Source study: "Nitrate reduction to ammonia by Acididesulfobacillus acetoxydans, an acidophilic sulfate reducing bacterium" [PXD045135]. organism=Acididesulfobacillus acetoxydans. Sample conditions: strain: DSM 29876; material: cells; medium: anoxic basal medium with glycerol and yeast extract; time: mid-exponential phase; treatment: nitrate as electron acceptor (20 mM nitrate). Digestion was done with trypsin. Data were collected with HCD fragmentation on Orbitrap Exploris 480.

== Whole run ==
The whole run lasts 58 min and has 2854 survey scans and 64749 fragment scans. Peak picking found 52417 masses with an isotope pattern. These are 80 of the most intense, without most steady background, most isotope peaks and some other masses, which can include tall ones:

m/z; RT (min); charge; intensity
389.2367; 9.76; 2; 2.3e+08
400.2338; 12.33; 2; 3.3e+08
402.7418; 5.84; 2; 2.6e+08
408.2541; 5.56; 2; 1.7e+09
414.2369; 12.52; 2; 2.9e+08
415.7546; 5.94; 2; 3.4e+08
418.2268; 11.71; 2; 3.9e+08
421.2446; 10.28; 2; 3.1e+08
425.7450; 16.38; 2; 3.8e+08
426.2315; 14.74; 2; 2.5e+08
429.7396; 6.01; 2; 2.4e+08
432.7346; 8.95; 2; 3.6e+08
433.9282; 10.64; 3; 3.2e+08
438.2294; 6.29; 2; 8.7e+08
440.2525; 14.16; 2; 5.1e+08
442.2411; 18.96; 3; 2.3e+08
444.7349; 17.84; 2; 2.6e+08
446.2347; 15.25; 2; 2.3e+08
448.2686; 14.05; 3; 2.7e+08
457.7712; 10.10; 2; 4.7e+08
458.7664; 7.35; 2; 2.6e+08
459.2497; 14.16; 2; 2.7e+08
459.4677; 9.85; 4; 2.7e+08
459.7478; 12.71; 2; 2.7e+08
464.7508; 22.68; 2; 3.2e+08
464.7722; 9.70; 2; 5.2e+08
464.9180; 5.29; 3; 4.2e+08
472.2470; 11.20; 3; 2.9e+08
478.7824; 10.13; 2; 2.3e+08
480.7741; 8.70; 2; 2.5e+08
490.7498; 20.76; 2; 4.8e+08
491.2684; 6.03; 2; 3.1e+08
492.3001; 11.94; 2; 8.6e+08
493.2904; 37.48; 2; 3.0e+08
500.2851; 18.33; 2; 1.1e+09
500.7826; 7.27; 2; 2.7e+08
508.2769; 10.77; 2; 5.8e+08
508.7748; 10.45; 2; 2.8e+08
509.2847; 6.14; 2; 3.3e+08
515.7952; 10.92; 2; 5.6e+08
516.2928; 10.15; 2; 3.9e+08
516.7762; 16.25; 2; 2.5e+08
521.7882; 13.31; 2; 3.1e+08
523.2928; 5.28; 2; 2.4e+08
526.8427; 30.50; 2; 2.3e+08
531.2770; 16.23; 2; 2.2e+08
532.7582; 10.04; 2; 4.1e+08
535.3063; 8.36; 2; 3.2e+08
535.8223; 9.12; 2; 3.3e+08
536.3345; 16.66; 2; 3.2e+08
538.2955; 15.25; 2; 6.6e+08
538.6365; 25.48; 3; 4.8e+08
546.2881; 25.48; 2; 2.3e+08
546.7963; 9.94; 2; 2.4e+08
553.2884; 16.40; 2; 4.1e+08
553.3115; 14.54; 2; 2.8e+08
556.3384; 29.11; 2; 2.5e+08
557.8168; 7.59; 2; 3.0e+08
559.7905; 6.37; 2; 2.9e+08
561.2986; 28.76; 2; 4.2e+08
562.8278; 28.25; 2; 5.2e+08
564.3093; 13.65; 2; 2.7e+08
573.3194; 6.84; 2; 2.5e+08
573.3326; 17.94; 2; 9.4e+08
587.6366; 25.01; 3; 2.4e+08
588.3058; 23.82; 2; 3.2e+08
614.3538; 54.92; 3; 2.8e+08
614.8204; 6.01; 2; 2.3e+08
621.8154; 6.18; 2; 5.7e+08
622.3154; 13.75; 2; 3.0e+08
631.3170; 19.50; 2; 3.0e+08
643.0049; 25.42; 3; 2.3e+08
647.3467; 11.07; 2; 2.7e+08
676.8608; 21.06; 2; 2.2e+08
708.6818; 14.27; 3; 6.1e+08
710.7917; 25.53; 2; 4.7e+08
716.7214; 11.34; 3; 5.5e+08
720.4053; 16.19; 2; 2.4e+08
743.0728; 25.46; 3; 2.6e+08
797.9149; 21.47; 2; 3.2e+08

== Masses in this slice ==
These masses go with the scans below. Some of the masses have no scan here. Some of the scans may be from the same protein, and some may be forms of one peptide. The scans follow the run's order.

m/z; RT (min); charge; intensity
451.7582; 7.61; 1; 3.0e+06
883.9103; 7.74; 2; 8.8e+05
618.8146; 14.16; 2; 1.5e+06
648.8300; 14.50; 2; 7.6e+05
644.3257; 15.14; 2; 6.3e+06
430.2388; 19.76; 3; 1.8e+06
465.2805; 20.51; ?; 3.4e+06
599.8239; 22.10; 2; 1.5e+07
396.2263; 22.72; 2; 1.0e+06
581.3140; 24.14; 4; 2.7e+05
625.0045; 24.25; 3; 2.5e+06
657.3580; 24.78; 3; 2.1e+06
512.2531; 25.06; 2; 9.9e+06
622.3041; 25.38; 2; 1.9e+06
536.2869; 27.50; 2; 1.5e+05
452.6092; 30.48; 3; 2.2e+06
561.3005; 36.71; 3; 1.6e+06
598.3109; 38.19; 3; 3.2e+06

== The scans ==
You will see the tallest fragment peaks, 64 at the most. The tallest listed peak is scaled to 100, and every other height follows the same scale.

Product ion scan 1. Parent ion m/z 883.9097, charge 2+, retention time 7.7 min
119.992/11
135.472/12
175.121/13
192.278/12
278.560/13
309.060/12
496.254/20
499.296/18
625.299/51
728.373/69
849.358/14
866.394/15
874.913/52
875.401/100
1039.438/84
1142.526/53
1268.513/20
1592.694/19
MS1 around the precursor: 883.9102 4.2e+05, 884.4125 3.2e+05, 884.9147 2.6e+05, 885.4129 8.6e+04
Assigned peaks:
| m/z | ion |
|---|---|
| 175.121 | y1 +R |
| 496.254 | y4 +SSF |
| 625.299 | y5 +E |
| 1039.438 | y9 |
| 1268.513 | y11 +ND |
| 499.296 | b4 |
| 728.373 | b6 +ND |
| 1142.526 | b10 |
| 1592.694 | b14 |
| 874.913 | precursor-H2O²⁺ |
| 875.401 | precursor-NH3²⁺ |
Peptide matches: {"LTQRNDGQNDESSFR": 0.90}
Protein: Mannose-1-phosphate guanylyltransferase (DEACI_0186, A0A8S0X2X1)

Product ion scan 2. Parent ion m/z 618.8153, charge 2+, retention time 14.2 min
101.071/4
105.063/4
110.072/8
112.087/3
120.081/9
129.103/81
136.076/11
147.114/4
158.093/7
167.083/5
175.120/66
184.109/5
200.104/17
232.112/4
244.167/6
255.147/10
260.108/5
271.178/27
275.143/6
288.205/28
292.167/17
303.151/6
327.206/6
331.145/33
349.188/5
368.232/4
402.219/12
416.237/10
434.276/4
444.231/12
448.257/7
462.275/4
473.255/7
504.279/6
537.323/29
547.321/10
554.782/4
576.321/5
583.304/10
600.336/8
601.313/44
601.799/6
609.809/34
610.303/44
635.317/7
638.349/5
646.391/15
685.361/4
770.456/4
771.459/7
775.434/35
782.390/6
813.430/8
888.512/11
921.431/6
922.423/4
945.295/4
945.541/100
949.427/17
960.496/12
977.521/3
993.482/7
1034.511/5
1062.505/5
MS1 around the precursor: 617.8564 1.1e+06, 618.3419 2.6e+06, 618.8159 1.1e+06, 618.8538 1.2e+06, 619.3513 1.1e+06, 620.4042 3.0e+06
Assigned peaks:
| m/z | ion |
|---|---|
| 175.120 | y1 +R |
| 288.205 | y2 +I |
| 977.521 | y8 |
| 554.782 | y9²⁺ +M |
| 260.108 | b2 +QM |
| 949.427 | b8 |
| 1062.505 | b9 +I |
| 158.093 | y1-NH3 |
| 271.178 | y2-NH3 |
| 685.361 | y5-NH3 |
| 813.430 | y7-NH3 |
| 960.496 | y8-NH3 |
| 101.071 | a1 |
| 232.112 | a2 |
| 921.431 | a8 |
| 1034.511 | a9 |
| 609.809 | precursor-H2O²⁺ |
| 610.303 | precursor-NH3²⁺ |
| 112.087 | immonium R-NH3 |
| 120.081 | immonium F |
Peptide matches: {"QMFGAEREIR": 0.90}
Protein: Phenylalanine--tRNA ligase alpha subunit (pheS, A0A8S0WVZ3)
Apparently also in the isolation window: YKGIEVVTATR (2+, m/z 618.86): b2 292.167, b3 349.188, y4 448.257, b4 462.275, y5 547.321, y6 646.391, y7 775.434, y9 945.541

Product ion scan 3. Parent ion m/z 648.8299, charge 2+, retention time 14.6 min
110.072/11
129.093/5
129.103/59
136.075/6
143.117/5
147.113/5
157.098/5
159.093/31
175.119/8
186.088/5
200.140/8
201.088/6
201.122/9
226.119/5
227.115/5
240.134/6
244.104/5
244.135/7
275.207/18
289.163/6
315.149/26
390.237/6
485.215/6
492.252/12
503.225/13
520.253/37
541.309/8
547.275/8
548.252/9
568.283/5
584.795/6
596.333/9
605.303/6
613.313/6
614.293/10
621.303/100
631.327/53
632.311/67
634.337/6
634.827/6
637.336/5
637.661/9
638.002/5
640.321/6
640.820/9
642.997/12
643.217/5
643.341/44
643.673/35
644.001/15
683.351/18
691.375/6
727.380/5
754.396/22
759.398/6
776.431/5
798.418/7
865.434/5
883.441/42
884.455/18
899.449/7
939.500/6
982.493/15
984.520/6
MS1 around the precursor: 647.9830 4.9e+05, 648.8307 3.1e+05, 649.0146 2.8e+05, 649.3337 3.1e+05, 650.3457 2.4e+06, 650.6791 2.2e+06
Assigned peaks:
| m/z | ion |
|---|---|
| 175.119 | y1 +R |
| 289.163 | y2 +N |
| 596.333 | y5 +GHL |
| 683.351 | y6 +S |
| 754.396 | y7 +A |
| 883.441 | y8 +E |
| 982.493 | y9 +V |
| 584.795 | y10²⁺ +W |
| 613.313 | y11²⁺ +G |
| 315.149 | b3 +AGW |
| 614.293 | b6 +VEA |
| 865.434 | y8-H2O |
| 640.321 | precursor-NH3²⁺ |
| 110.072 | immonium H |
| 159.093 | immonium W |
Peptide matches: {"AGWVEASGHLNR": 0.99}
Protein: Uncharacterized protein (DEACI_0346, A0A8S0X0A2)

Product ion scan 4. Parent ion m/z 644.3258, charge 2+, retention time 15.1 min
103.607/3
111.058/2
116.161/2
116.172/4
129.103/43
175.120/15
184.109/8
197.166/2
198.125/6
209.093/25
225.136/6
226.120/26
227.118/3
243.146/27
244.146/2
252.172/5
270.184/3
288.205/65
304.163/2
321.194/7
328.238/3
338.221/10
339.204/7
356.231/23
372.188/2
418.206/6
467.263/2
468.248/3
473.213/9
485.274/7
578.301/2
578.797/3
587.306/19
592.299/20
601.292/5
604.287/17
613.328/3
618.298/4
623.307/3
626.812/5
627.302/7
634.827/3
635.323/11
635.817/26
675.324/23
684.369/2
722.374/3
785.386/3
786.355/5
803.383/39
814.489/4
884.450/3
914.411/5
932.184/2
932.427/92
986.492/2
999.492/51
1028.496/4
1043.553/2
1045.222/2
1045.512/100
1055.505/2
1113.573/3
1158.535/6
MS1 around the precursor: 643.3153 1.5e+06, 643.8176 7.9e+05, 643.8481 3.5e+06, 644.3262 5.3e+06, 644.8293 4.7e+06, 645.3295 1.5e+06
Assigned peaks:
| m/z | ion |
|---|---|
| 175.120 | y1 +R |
| 304.163 | y2 +E |
| 418.206 | y3 +N |
| 604.287 | y4 +W |
| 675.324 | y5 +A |
| 803.383 | y6 +Q |
| 932.427 | y7 +E |
| 1045.512 | y8 +L |
| 587.306 | y9²⁺ +K |
| 243.146 | b2 +NK |
| 356.231 | b3 +L |
| 485.274 | b4 +E |
| 613.328 | b5 +Q |
| 684.369 | b6 +A |
| 786.355 | y6-NH3 |
| 914.411 | y7-H2O |
| 578.301 | y9-H2O²⁺ |
| 578.797 | y9-NH3²⁺ |
| 225.136 | b2-H2O |
| 226.120 | b2-NH3 |
| 338.221 | b3-H2O |
| 339.204 | b3-NH3 |
| 467.263 | b4-H2O |
| 468.248 | b4-NH3 |
| 328.238 | a3 |
| 635.323 | precursor-H2O²⁺ |
| 635.817 | precursor-NH3²⁺ |
Peptide matches: {"NKLEQAWNER": 0.90}
Protein: Phenylalanine--tRNA ligase alpha subunit (pheS, A0A8S0WVZ3)

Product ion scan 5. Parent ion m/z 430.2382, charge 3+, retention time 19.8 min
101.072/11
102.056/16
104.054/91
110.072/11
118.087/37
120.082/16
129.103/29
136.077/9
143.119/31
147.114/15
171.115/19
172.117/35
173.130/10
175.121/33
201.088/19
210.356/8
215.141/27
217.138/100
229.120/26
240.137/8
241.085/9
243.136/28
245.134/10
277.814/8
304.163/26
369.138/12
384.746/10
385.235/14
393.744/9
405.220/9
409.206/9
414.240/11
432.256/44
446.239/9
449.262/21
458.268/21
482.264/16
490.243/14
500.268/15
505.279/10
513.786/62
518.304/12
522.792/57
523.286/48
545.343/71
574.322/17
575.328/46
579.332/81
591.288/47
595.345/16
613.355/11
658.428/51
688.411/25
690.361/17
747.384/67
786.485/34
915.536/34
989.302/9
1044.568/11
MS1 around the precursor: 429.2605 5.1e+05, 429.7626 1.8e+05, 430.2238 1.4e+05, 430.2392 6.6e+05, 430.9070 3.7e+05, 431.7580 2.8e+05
Assigned peaks:
| m/z | ion |
|---|---|
| 175.121 | y1 +R |
| 304.163 | y2 +E |
| 432.256 | y3 +K |
| 545.343 | y4 +L |
| 658.428 | y5 +L |
| 786.485 | y6 +Q |
| 393.744 | y6²⁺ |
| 915.536 | y7 +E |
| 458.268 | y7²⁺ |
| 1044.568 | y8 +E |
| 522.792 | y8²⁺ |
| 579.332 | y9²⁺ +L |
| 245.134 | b2 +ML |
| 414.240 | y3-H2O |
| 384.746 | y6-H2O²⁺ |
| 385.235 | y6-NH3²⁺ |
| 449.262 | y7-H2O²⁺ |
| 513.786 | y8-H2O²⁺ |
| 217.138 | a2 |
| 215.141 | int LE-CO |
| 243.136 | int LE |
| 101.072 | immonium Q |
| 102.056 | immonium E |
| 104.054 | immonium M |
Peptide matches: {"MLEEQLLKER": 0.99}
Protein: Phenylalanine--tRNA ligase alpha subunit (pheS, A0A8S0WVZ3)

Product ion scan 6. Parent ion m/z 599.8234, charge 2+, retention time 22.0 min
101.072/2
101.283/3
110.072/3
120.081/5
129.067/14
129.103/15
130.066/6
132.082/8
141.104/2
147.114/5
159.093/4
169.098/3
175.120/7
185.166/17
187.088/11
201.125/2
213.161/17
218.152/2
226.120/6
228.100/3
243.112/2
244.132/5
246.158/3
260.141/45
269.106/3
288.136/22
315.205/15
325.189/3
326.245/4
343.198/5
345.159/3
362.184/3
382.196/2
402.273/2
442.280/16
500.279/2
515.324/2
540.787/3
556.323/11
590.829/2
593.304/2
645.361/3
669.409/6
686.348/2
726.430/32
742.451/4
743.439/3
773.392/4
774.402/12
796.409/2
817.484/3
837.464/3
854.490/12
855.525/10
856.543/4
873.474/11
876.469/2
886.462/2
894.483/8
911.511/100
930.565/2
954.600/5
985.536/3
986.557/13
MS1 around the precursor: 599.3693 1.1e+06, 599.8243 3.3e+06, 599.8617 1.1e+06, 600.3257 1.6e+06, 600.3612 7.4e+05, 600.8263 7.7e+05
Assigned peaks:
| m/z | ion |
|---|---|
| 175.120 | y1 +R |
| 246.158 | y2 +A |
| 442.280 | y4 +PV |
| 556.323 | y5 +N |
| 669.409 | y6 +L |
| 726.430 | y7 +G |
| 854.490 | y8 +Q |
| 911.511 | y9 +G |
| 288.136 | b2 +TW |
| 345.159 | b3 +G |
| 837.464 | y8-NH3 |
| 894.483 | y9-NH3 |
| 540.787 | y10-NH3²⁺ |
| 260.141 | a2 |
| 243.112 | int GQG |
| 325.189 | int LNP |
| 101.072 | immonium Q |
| 159.093 | immonium W |
Peptide matches: {"TWGQGLNPVAR": 0.99}
Protein: Uncharacterized protein (DEACI_0346, A0A8S0X0A2)
Apparently also in the isolation window: DKVLNISIPAK (2+, m/z 599.37): y1 147.114, y2 218.152, b2 244.132, y3 315.205, b3 343.198, y5 515.324, y7 742.451, y9 954.600

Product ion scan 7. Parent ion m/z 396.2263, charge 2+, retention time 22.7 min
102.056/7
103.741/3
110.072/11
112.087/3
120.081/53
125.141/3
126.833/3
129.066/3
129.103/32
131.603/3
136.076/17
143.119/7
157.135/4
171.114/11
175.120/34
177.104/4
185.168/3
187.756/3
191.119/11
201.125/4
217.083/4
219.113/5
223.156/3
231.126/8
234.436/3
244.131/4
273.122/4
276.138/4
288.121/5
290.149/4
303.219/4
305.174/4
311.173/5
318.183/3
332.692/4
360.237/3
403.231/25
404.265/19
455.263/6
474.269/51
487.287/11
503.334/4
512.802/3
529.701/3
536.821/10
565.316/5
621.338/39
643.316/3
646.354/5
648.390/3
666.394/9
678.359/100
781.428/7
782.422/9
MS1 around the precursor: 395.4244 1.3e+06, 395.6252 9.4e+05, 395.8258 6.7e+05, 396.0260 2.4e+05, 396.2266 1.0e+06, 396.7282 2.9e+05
Assigned peaks:
| m/z | ion |
|---|---|
| 175.120 | y1 +R |
| 290.149 | y2 +D |
| 403.231 | y3 +L |
| 474.269 | y4 +A |
| 621.338 | y5 +F |
| 311.173 | y5²⁺ |
| 678.359 | y6 +G |
| 171.114 | b2 +LG |
| 318.183 | b3 +F |
| 273.122 | y2-NH3 |
| 143.119 | a2 |
| 191.119 | int FA-CO |
| 219.113 | int FA |
| 276.138 | int GFA |
| 112.087 | immonium R-NH3 |
| 120.081 | immonium F |
Peptide matches: {"LGFALDR": 0.99}
Protein: Mannose-1-phosphate guanylyltransferase (DEACI_0186, A0A8S0X2X1)
Apparently also in the isolation window: GKHIEVTDALKDYVTKR (5+, m/z 395.42): y3 404.265, y4 503.334, b5 565.316, y5 666.394, y6 781.428

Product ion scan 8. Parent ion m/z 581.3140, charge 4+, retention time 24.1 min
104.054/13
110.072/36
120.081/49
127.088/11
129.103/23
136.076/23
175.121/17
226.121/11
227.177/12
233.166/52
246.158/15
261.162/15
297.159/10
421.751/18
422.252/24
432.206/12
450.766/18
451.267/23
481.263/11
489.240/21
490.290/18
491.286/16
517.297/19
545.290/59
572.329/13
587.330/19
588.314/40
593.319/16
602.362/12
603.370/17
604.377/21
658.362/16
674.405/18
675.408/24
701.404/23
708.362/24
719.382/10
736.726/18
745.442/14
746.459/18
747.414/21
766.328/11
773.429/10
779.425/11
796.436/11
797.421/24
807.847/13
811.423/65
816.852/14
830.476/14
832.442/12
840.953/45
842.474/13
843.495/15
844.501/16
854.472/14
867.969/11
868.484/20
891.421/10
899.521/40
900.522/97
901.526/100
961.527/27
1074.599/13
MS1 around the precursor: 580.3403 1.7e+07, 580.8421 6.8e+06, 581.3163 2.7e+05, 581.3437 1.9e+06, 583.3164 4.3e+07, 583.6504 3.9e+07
Assigned peaks:
| m/z | ion |
|---|---|
| 175.121 | y1 +R |
| 246.158 | y2 +A |
| 489.240 | y4 +NE |
| 588.314 | y5 +V |
| 701.404 | y6 +I |
| 840.953 | y15²⁺ |
| 593.319 | y16³⁺ +P |
| 432.206 | b4 |
| 545.290 | b5 +L |
| 811.423 | b15²⁺ |
| 867.969 | b16²⁺ +I |
| 832.442 | y15-NH3²⁺ |
| 517.297 | a5 |
| 104.054 | immonium M |
Peptide matches: {"RMGSLPPAERPLMGQIVNEAR": 0.90}
Protein: Phenylalanine--tRNA ligase alpha subunit (pheS, A0A8S0WVZ3)

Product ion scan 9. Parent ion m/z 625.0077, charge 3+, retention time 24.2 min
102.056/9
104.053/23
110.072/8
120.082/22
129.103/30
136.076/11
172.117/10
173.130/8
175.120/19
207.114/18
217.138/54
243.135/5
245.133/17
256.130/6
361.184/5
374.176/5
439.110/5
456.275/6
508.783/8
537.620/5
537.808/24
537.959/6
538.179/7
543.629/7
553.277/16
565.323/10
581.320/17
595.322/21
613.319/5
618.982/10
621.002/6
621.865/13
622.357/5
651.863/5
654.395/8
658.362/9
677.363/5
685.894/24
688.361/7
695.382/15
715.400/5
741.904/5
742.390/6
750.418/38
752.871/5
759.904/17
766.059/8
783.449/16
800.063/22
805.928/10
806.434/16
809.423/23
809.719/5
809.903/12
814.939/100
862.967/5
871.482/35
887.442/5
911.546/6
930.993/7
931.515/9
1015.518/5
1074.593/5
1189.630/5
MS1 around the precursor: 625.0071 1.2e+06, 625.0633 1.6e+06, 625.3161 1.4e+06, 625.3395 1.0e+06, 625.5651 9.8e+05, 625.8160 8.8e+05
Compared with scan 5, the neutral mass is about 584.31 Da heavier. Recurring here: scan 5's b2 and y1. Shifted by that mass, divided by the ion's charge: scan 5's y6²⁺ to 685.894 (y11²⁺ here), y7²⁺ to 750.418 (y12²⁺ here), y8²⁺ to 814.939 (y13²⁺ here), y9²⁺ to 871.482 (y14²⁺ here).
Assigned peaks:
| m/z | ion |
|---|---|
| 175.120 | y1 +R |
| 361.184 | y3 +GE |
| 508.783 | y8²⁺ |
| 565.323 | y9²⁺ +L |
| 621.865 | y10²⁺ +L |
| 685.894 | y11²⁺ +Q |
| 750.418 | y12²⁺ +E |
| 814.939 | y13²⁺ +E |
| 543.629 | y13³⁺ |
| 871.482 | y14²⁺ +L |
| 581.320 | y14³⁺ |
| 245.133 | b2 +ML |
| 374.176 | b3 +E |
| 742.390 | y6-NH3 |
| 741.904 | y12-NH3²⁺ |
| 805.928 | y13-H2O²⁺ |
| 862.967 | y14-NH3²⁺ |
| 217.138 | a2 |
| 243.135 | int LE |
| 102.056 | immonium E |
| 104.053 | immonium M |
| 806.434 | y13-H2O²⁺ 13C |
Peptide matches: {"MLEEQLLKERLEGER": 0.99}
Protein: Phenylalanine--tRNA ligase alpha subunit (pheS, A0A8S0WVZ3)

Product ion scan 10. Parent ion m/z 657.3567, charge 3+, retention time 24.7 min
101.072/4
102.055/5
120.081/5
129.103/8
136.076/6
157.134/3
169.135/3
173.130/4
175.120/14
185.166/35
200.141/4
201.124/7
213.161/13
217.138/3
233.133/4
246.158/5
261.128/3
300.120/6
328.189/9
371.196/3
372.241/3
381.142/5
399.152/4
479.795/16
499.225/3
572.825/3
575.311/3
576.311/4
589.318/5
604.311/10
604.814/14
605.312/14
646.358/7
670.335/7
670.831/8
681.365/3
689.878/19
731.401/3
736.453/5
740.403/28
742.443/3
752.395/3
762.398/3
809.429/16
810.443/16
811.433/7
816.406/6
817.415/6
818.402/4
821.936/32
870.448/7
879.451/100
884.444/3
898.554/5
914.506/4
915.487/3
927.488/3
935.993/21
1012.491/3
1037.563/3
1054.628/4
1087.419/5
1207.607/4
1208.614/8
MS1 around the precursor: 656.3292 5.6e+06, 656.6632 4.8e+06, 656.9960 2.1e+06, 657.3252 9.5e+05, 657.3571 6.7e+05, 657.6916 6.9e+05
Assigned peaks:
| m/z | ion |
|---|---|
| 175.120 | y1 +R |
| 479.795 | y8²⁺ |
| 572.825 | y10²⁺ +AD |
| 646.358 | y11²⁺ +F |
| 689.878 | y12²⁺ +S |
| 740.403 | y13²⁺ +T |
| 821.936 | y14²⁺ +Y |
| 879.451 | y15²⁺ +D |
| 935.993 | y16²⁺ +L |
| 213.161 | b2 +VL |
| 328.189 | b3 +D |
| 681.365 | y12-NH3²⁺ |
| 731.401 | y13-H2O²⁺ |
| 870.448 | y15-H2O²⁺ |
| 927.488 | y16-NH3²⁺ |
| 185.166 | a2 |
| 499.225 | int YTSF |
| 102.055 | immonium E |
| 120.081 | immonium F |
| 136.076 | immonium Y |
Peptide matches: {"VLDYTSFADGREVLTKR": 0.99}
Protein: Mannose-1-phosphate guanylyltransferase (DEACI_0186, A0A8S0X2X1)

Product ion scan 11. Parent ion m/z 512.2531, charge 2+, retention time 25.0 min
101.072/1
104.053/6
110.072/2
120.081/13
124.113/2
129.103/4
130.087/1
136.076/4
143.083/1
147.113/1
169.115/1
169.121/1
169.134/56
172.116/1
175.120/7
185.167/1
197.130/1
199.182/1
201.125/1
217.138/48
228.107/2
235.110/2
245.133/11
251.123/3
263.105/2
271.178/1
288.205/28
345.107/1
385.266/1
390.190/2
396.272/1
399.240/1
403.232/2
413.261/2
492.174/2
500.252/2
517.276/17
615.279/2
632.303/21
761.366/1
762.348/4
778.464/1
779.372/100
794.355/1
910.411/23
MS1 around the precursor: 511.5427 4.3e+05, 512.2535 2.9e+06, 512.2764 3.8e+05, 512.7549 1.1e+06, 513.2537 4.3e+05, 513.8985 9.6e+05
Assigned peaks:
| m/z | ion |
|---|---|
| 175.120 | y1 +R |
| 288.205 | y2 +L |
| 403.232 | y3 +D |
| 517.276 | y4 +N |
| 632.303 | y5 +D |
| 779.372 | y6 +F |
| 390.190 | y6²⁺ |
| 910.411 | y7 +M |
| 245.133 | b2 +LM |
| 271.178 | y2-NH3 |
| 500.252 | y4-NH3 |
| 615.279 | y5-NH3 |
| 761.366 | y6-H2O |
| 762.348 | y6-NH3 |
| 217.138 | a2 |
| 235.110 | int FD-CO |
| 263.105 | int FD |
| 345.107 | int DND |
| 492.174 | int FDND |
| 104.053 | immonium M |
| 120.081 | immonium F |
Peptide matches: {"LMFDNDLR": 0.99}
Protein: Phenylalanine--tRNA ligase alpha subunit (pheS, A0A8S0WVZ3)

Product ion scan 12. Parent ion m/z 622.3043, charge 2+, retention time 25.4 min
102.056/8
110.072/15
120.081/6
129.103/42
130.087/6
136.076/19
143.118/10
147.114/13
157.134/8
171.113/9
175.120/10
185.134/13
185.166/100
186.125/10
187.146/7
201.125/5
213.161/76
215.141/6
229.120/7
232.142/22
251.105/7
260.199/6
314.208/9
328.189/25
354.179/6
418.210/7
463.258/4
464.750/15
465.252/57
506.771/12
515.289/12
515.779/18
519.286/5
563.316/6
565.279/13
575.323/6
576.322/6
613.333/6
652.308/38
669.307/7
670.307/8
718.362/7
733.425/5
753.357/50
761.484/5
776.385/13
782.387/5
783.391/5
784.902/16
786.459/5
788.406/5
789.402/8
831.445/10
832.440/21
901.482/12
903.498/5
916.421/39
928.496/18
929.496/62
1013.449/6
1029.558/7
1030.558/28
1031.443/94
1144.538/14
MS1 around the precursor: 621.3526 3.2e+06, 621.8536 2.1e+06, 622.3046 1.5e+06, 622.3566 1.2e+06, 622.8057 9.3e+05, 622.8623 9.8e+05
Compared with scan 10, the neutral mass is about 726.45 Da lighter. Shared peaks include scan 10's b2, b3 and y1.
Assigned peaks:
| m/z | ion |
|---|---|
| 175.120 | y1 +R |
| 232.142 | y2 +G |
| 418.210 | y4 +AD |
| 565.279 | y5 +F |
| 652.308 | y6 +S |
| 753.357 | y7 +T |
| 916.421 | y8 +Y |
| 1031.443 | y9 +D |
| 1144.538 | y10 +L |
| 213.161 | b2 +VL |
| 328.189 | b3 +D |
| 185.166 | a2 |
| 201.125 | int LD-CO |
| 229.120 | int LD |
| 120.081 | immonium F |
| 136.076 | immonium Y |
Peptide matches: {"VLDYTSFADGR": 0.99}
Protein: Mannose-1-phosphate guanylyltransferase (DEACI_0186, A0A8S0X2X1)
Apparently also in the isolation window: VLTPGAQWEIK (2+, m/z 621.35): y1 147.114, y2 260.199, b3 314.208, y4 575.323, y7 831.445, y8 928.496

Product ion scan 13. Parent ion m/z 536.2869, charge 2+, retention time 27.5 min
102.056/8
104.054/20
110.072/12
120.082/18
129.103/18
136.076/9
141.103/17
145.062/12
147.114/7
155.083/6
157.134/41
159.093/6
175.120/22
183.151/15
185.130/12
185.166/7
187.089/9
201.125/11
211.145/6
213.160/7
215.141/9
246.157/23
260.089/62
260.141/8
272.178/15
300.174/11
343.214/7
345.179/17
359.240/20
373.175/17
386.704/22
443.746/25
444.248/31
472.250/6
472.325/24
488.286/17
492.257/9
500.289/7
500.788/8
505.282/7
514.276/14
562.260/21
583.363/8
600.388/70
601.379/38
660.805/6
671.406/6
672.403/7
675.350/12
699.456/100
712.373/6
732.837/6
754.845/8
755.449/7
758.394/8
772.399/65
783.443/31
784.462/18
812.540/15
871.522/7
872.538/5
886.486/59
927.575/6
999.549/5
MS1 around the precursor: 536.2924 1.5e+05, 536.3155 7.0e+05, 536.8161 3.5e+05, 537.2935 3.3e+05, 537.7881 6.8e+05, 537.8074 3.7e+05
Assigned peaks:
| m/z | ion |
|---|---|
| 175.120 | y1 +R |
| 246.157 | y2 +A |
| 562.260 | y5 +SND |
| 675.350 | y6 +L |
| 772.399 | y7 +P |
| 386.704 | y7²⁺ |
| 300.174 | b2 +LW |
| 272.178 | a2 |
| 159.093 | immonium W |
Peptide matches: {"LWPLSNDAR": 0.99}
Protein: Mannose-1-phosphate guanylyltransferase (DEACI_0186, A0A8S0X2X1)
Apparently also in the isolation window: SGDIVQILAR (2+, m/z 536.31): b2 145.062, b3 260.089, y3 359.240, b4 373.175, y4 472.325, y5 600.388, y6 699.456, y7 812.540

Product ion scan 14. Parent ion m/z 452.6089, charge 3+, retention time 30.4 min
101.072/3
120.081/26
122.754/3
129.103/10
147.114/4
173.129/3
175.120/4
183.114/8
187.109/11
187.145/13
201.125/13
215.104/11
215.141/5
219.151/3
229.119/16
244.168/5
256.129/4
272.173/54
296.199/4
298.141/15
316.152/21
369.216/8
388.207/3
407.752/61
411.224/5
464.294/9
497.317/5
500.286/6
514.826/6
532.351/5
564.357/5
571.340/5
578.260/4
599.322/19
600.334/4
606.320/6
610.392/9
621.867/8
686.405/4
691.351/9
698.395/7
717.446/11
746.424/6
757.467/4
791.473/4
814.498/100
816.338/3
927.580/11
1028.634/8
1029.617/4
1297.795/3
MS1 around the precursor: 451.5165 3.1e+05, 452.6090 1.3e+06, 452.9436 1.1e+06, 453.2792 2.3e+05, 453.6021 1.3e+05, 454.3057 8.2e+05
Assigned peaks:
| m/z | ion |
|---|---|
| 147.114 | y1 +K |
| 244.168 | y2 +P |
| 717.446 | y6 |
| 814.498 | y7 +P |
| 407.752 | y7²⁺ |
| 927.580 | y8 +L |
| 464.294 | y8²⁺ |
| 1028.634 | y9 +T |
| 514.826 | y9²⁺ |
| 564.357 | y10²⁺ +V |
| 621.867 | y11²⁺ +D |
| 229.119 | b2 +ID |
| 129.103 | y1-H2O |
| 411.224 | b4-H2O |
| 791.473 | b8-H2O |
| 201.125 | a2 |
| 187.109 | int DV-CO |
| 187.145 | int TL-CO |
| 215.104 | int DV |
| 215.141 | int TL |
| 298.141 | int DVT-H2O |
| 316.152 | int DVT |
| 369.216 | int TLPG |
| 571.340 | int PGLRF |
| 120.081 | immonium F |
Peptide matches: {"IDVTLPGLRFPK": 0.99}
Protein: Phenylalanine--tRNA ligase alpha subunit (pheS, A0A8S0WVZ3)
Apparently also in the isolation window: KLPSALFVIDPR (3+, m/z 452.61): y1 175.120, y2 272.173, y4 500.286, b6 610.392, y6 746.424, b7 757.467

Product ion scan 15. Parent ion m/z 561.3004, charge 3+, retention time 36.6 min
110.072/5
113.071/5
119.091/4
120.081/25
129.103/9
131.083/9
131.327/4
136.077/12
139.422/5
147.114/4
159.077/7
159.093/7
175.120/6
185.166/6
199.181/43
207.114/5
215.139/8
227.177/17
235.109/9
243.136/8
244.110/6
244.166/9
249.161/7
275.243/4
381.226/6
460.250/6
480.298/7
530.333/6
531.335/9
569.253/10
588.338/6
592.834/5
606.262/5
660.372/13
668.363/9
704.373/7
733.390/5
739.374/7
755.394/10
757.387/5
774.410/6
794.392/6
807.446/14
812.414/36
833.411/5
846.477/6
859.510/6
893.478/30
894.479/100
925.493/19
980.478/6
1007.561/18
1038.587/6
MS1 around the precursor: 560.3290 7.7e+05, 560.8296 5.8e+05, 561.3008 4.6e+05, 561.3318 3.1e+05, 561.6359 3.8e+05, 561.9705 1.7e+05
Assigned peaks:
| m/z | ion |
|---|---|
| 147.114 | y1 +K |
| 244.166 | y2 +P |
| 381.226 | y3 +H |
| 480.298 | y4 +V |
| 668.363 | y6 +GM |
| 755.394 | y7 +S |
| 812.414 | y8 +G |
| 925.493 | y9 +L |
| 1038.587 | y10 +I |
| 159.077 | b2 +GT |
| 757.387 | b7 |
| 129.103 | y1-H2O |
| 794.392 | y8-H2O |
| 739.374 | b7-H2O |
| 131.083 | a2 |
| 110.072 | immonium H |
| 159.093 | immonium W |
Peptide matches: {"GTGWLEILGSGMVHPK": 0.99}
Protein: Phenylalanine--tRNA ligase alpha subunit (pheS, A0A8S0WVZ3)

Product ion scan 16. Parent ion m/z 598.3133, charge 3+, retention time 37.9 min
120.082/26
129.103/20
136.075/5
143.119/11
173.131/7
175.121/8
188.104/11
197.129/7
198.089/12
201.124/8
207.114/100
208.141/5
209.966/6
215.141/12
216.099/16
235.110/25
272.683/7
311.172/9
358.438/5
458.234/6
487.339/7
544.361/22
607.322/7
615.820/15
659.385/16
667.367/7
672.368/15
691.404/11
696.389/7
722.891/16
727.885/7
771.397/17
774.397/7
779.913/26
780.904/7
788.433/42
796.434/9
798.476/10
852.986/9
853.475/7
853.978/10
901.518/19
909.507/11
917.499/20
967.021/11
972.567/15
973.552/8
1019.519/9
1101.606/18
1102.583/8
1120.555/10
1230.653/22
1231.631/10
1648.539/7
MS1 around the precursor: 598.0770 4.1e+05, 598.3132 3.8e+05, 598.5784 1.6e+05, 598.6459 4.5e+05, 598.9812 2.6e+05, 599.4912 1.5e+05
Assigned peaks:
| m/z | ion |
|---|---|
| 544.361 | y5 |
| 272.683 | y5²⁺ |
| 659.385 | y6 +D |
| 788.433 | y7 +E |
| 901.518 | y8 +I |
| 1101.606 | y10 +EA |
| 1230.653 | y11 +E |
| 615.820 | y11²⁺ |
| 672.368 | y12²⁺ +I |
| 722.891 | y13²⁺ +T |
| 779.913 | y14²⁺ +N |
| 235.110 | b2 +SF |
| 129.103 | y1-H2O |
| 207.114 | a2 |
| 188.104 | int NT-CO |
| 197.129 | int TI-H2O |
| 198.089 | int NT-H2O |
| 215.141 | int TI |
| 216.099 | int NT |
| 120.082 | immonium F |
Peptide matches: {"SFNTIEEAIEDIRAGK": 0.99}
Protein: Riboflavin biosynthesis protein RibBA (ribBA, A0A8S0WGE8)

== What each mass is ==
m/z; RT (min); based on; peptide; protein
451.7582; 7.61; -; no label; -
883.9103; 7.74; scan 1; LTQRNDGQNDESSFR; Mannose-1-phosphate guanylyltransferase (A0A8S0X2X1)
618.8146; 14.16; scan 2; QMFGAEREIR; pheS
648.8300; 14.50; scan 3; AGWVEASGHLNR; Uncharacterized protein (A0A8S0X0A2)
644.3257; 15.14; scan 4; NKLEQAWNER; pheS
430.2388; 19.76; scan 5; MLEEQLLKER; pheS
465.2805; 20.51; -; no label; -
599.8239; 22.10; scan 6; TWGQGLNPVAR; Uncharacterized protein (A0A8S0X0A2)
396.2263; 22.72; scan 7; LGFALDR; Mannose-1-phosphate guanylyltransferase (A0A8S0X2X1)
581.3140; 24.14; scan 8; RMGSLPPAERPLMGQIVNEAR; pheS
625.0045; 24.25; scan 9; MLEEQLLKERLEGER; pheS
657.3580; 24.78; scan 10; VLDYTSFADGREVLTKR; Mannose-1-phosphate guanylyltransferase (A0A8S0X2X1)
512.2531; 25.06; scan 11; LMFDNDLR; pheS
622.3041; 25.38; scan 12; VLDYTSFADGR; Mannose-1-phosphate guanylyltransferase (A0A8S0X2X1)
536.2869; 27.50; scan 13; LWPLSNDAR; Mannose-1-phosphate guanylyltransferase (A0A8S0X2X1)
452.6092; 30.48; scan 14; IDVTLPGLRFPK; pheS
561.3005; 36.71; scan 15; GTGWLEILGSGMVHPK; pheS
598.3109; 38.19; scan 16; SFNTIEEAIEDIRAGK; ribBA

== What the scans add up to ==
- Scans 1, 7, 10, 12 and 13: 5 peptides of Mannose-1-phosphate guanylyltransferase (DEACI_0186, A0A8S0X2X1). These scans cover residues 26-34, 179-193, 226-232 and 368-384 of its 477 residues.
- Scans 2, 4, 5, 8, 9, 11, 14 and 15: 8 peptides of Phenylalanine--tRNA ligase alpha subunit (pheS, A0A8S0WVZ3). These scans cover residues 48-78, 81-107, 239-248, 280-295 and 331-338 of its 343 residues.
- Scans 3 and 6: 2 peptides of Uncharacterized protein (DEACI_0346, A0A8S0X0A2). These scans cover residues 145-155 and 220-231 of its 402 residues.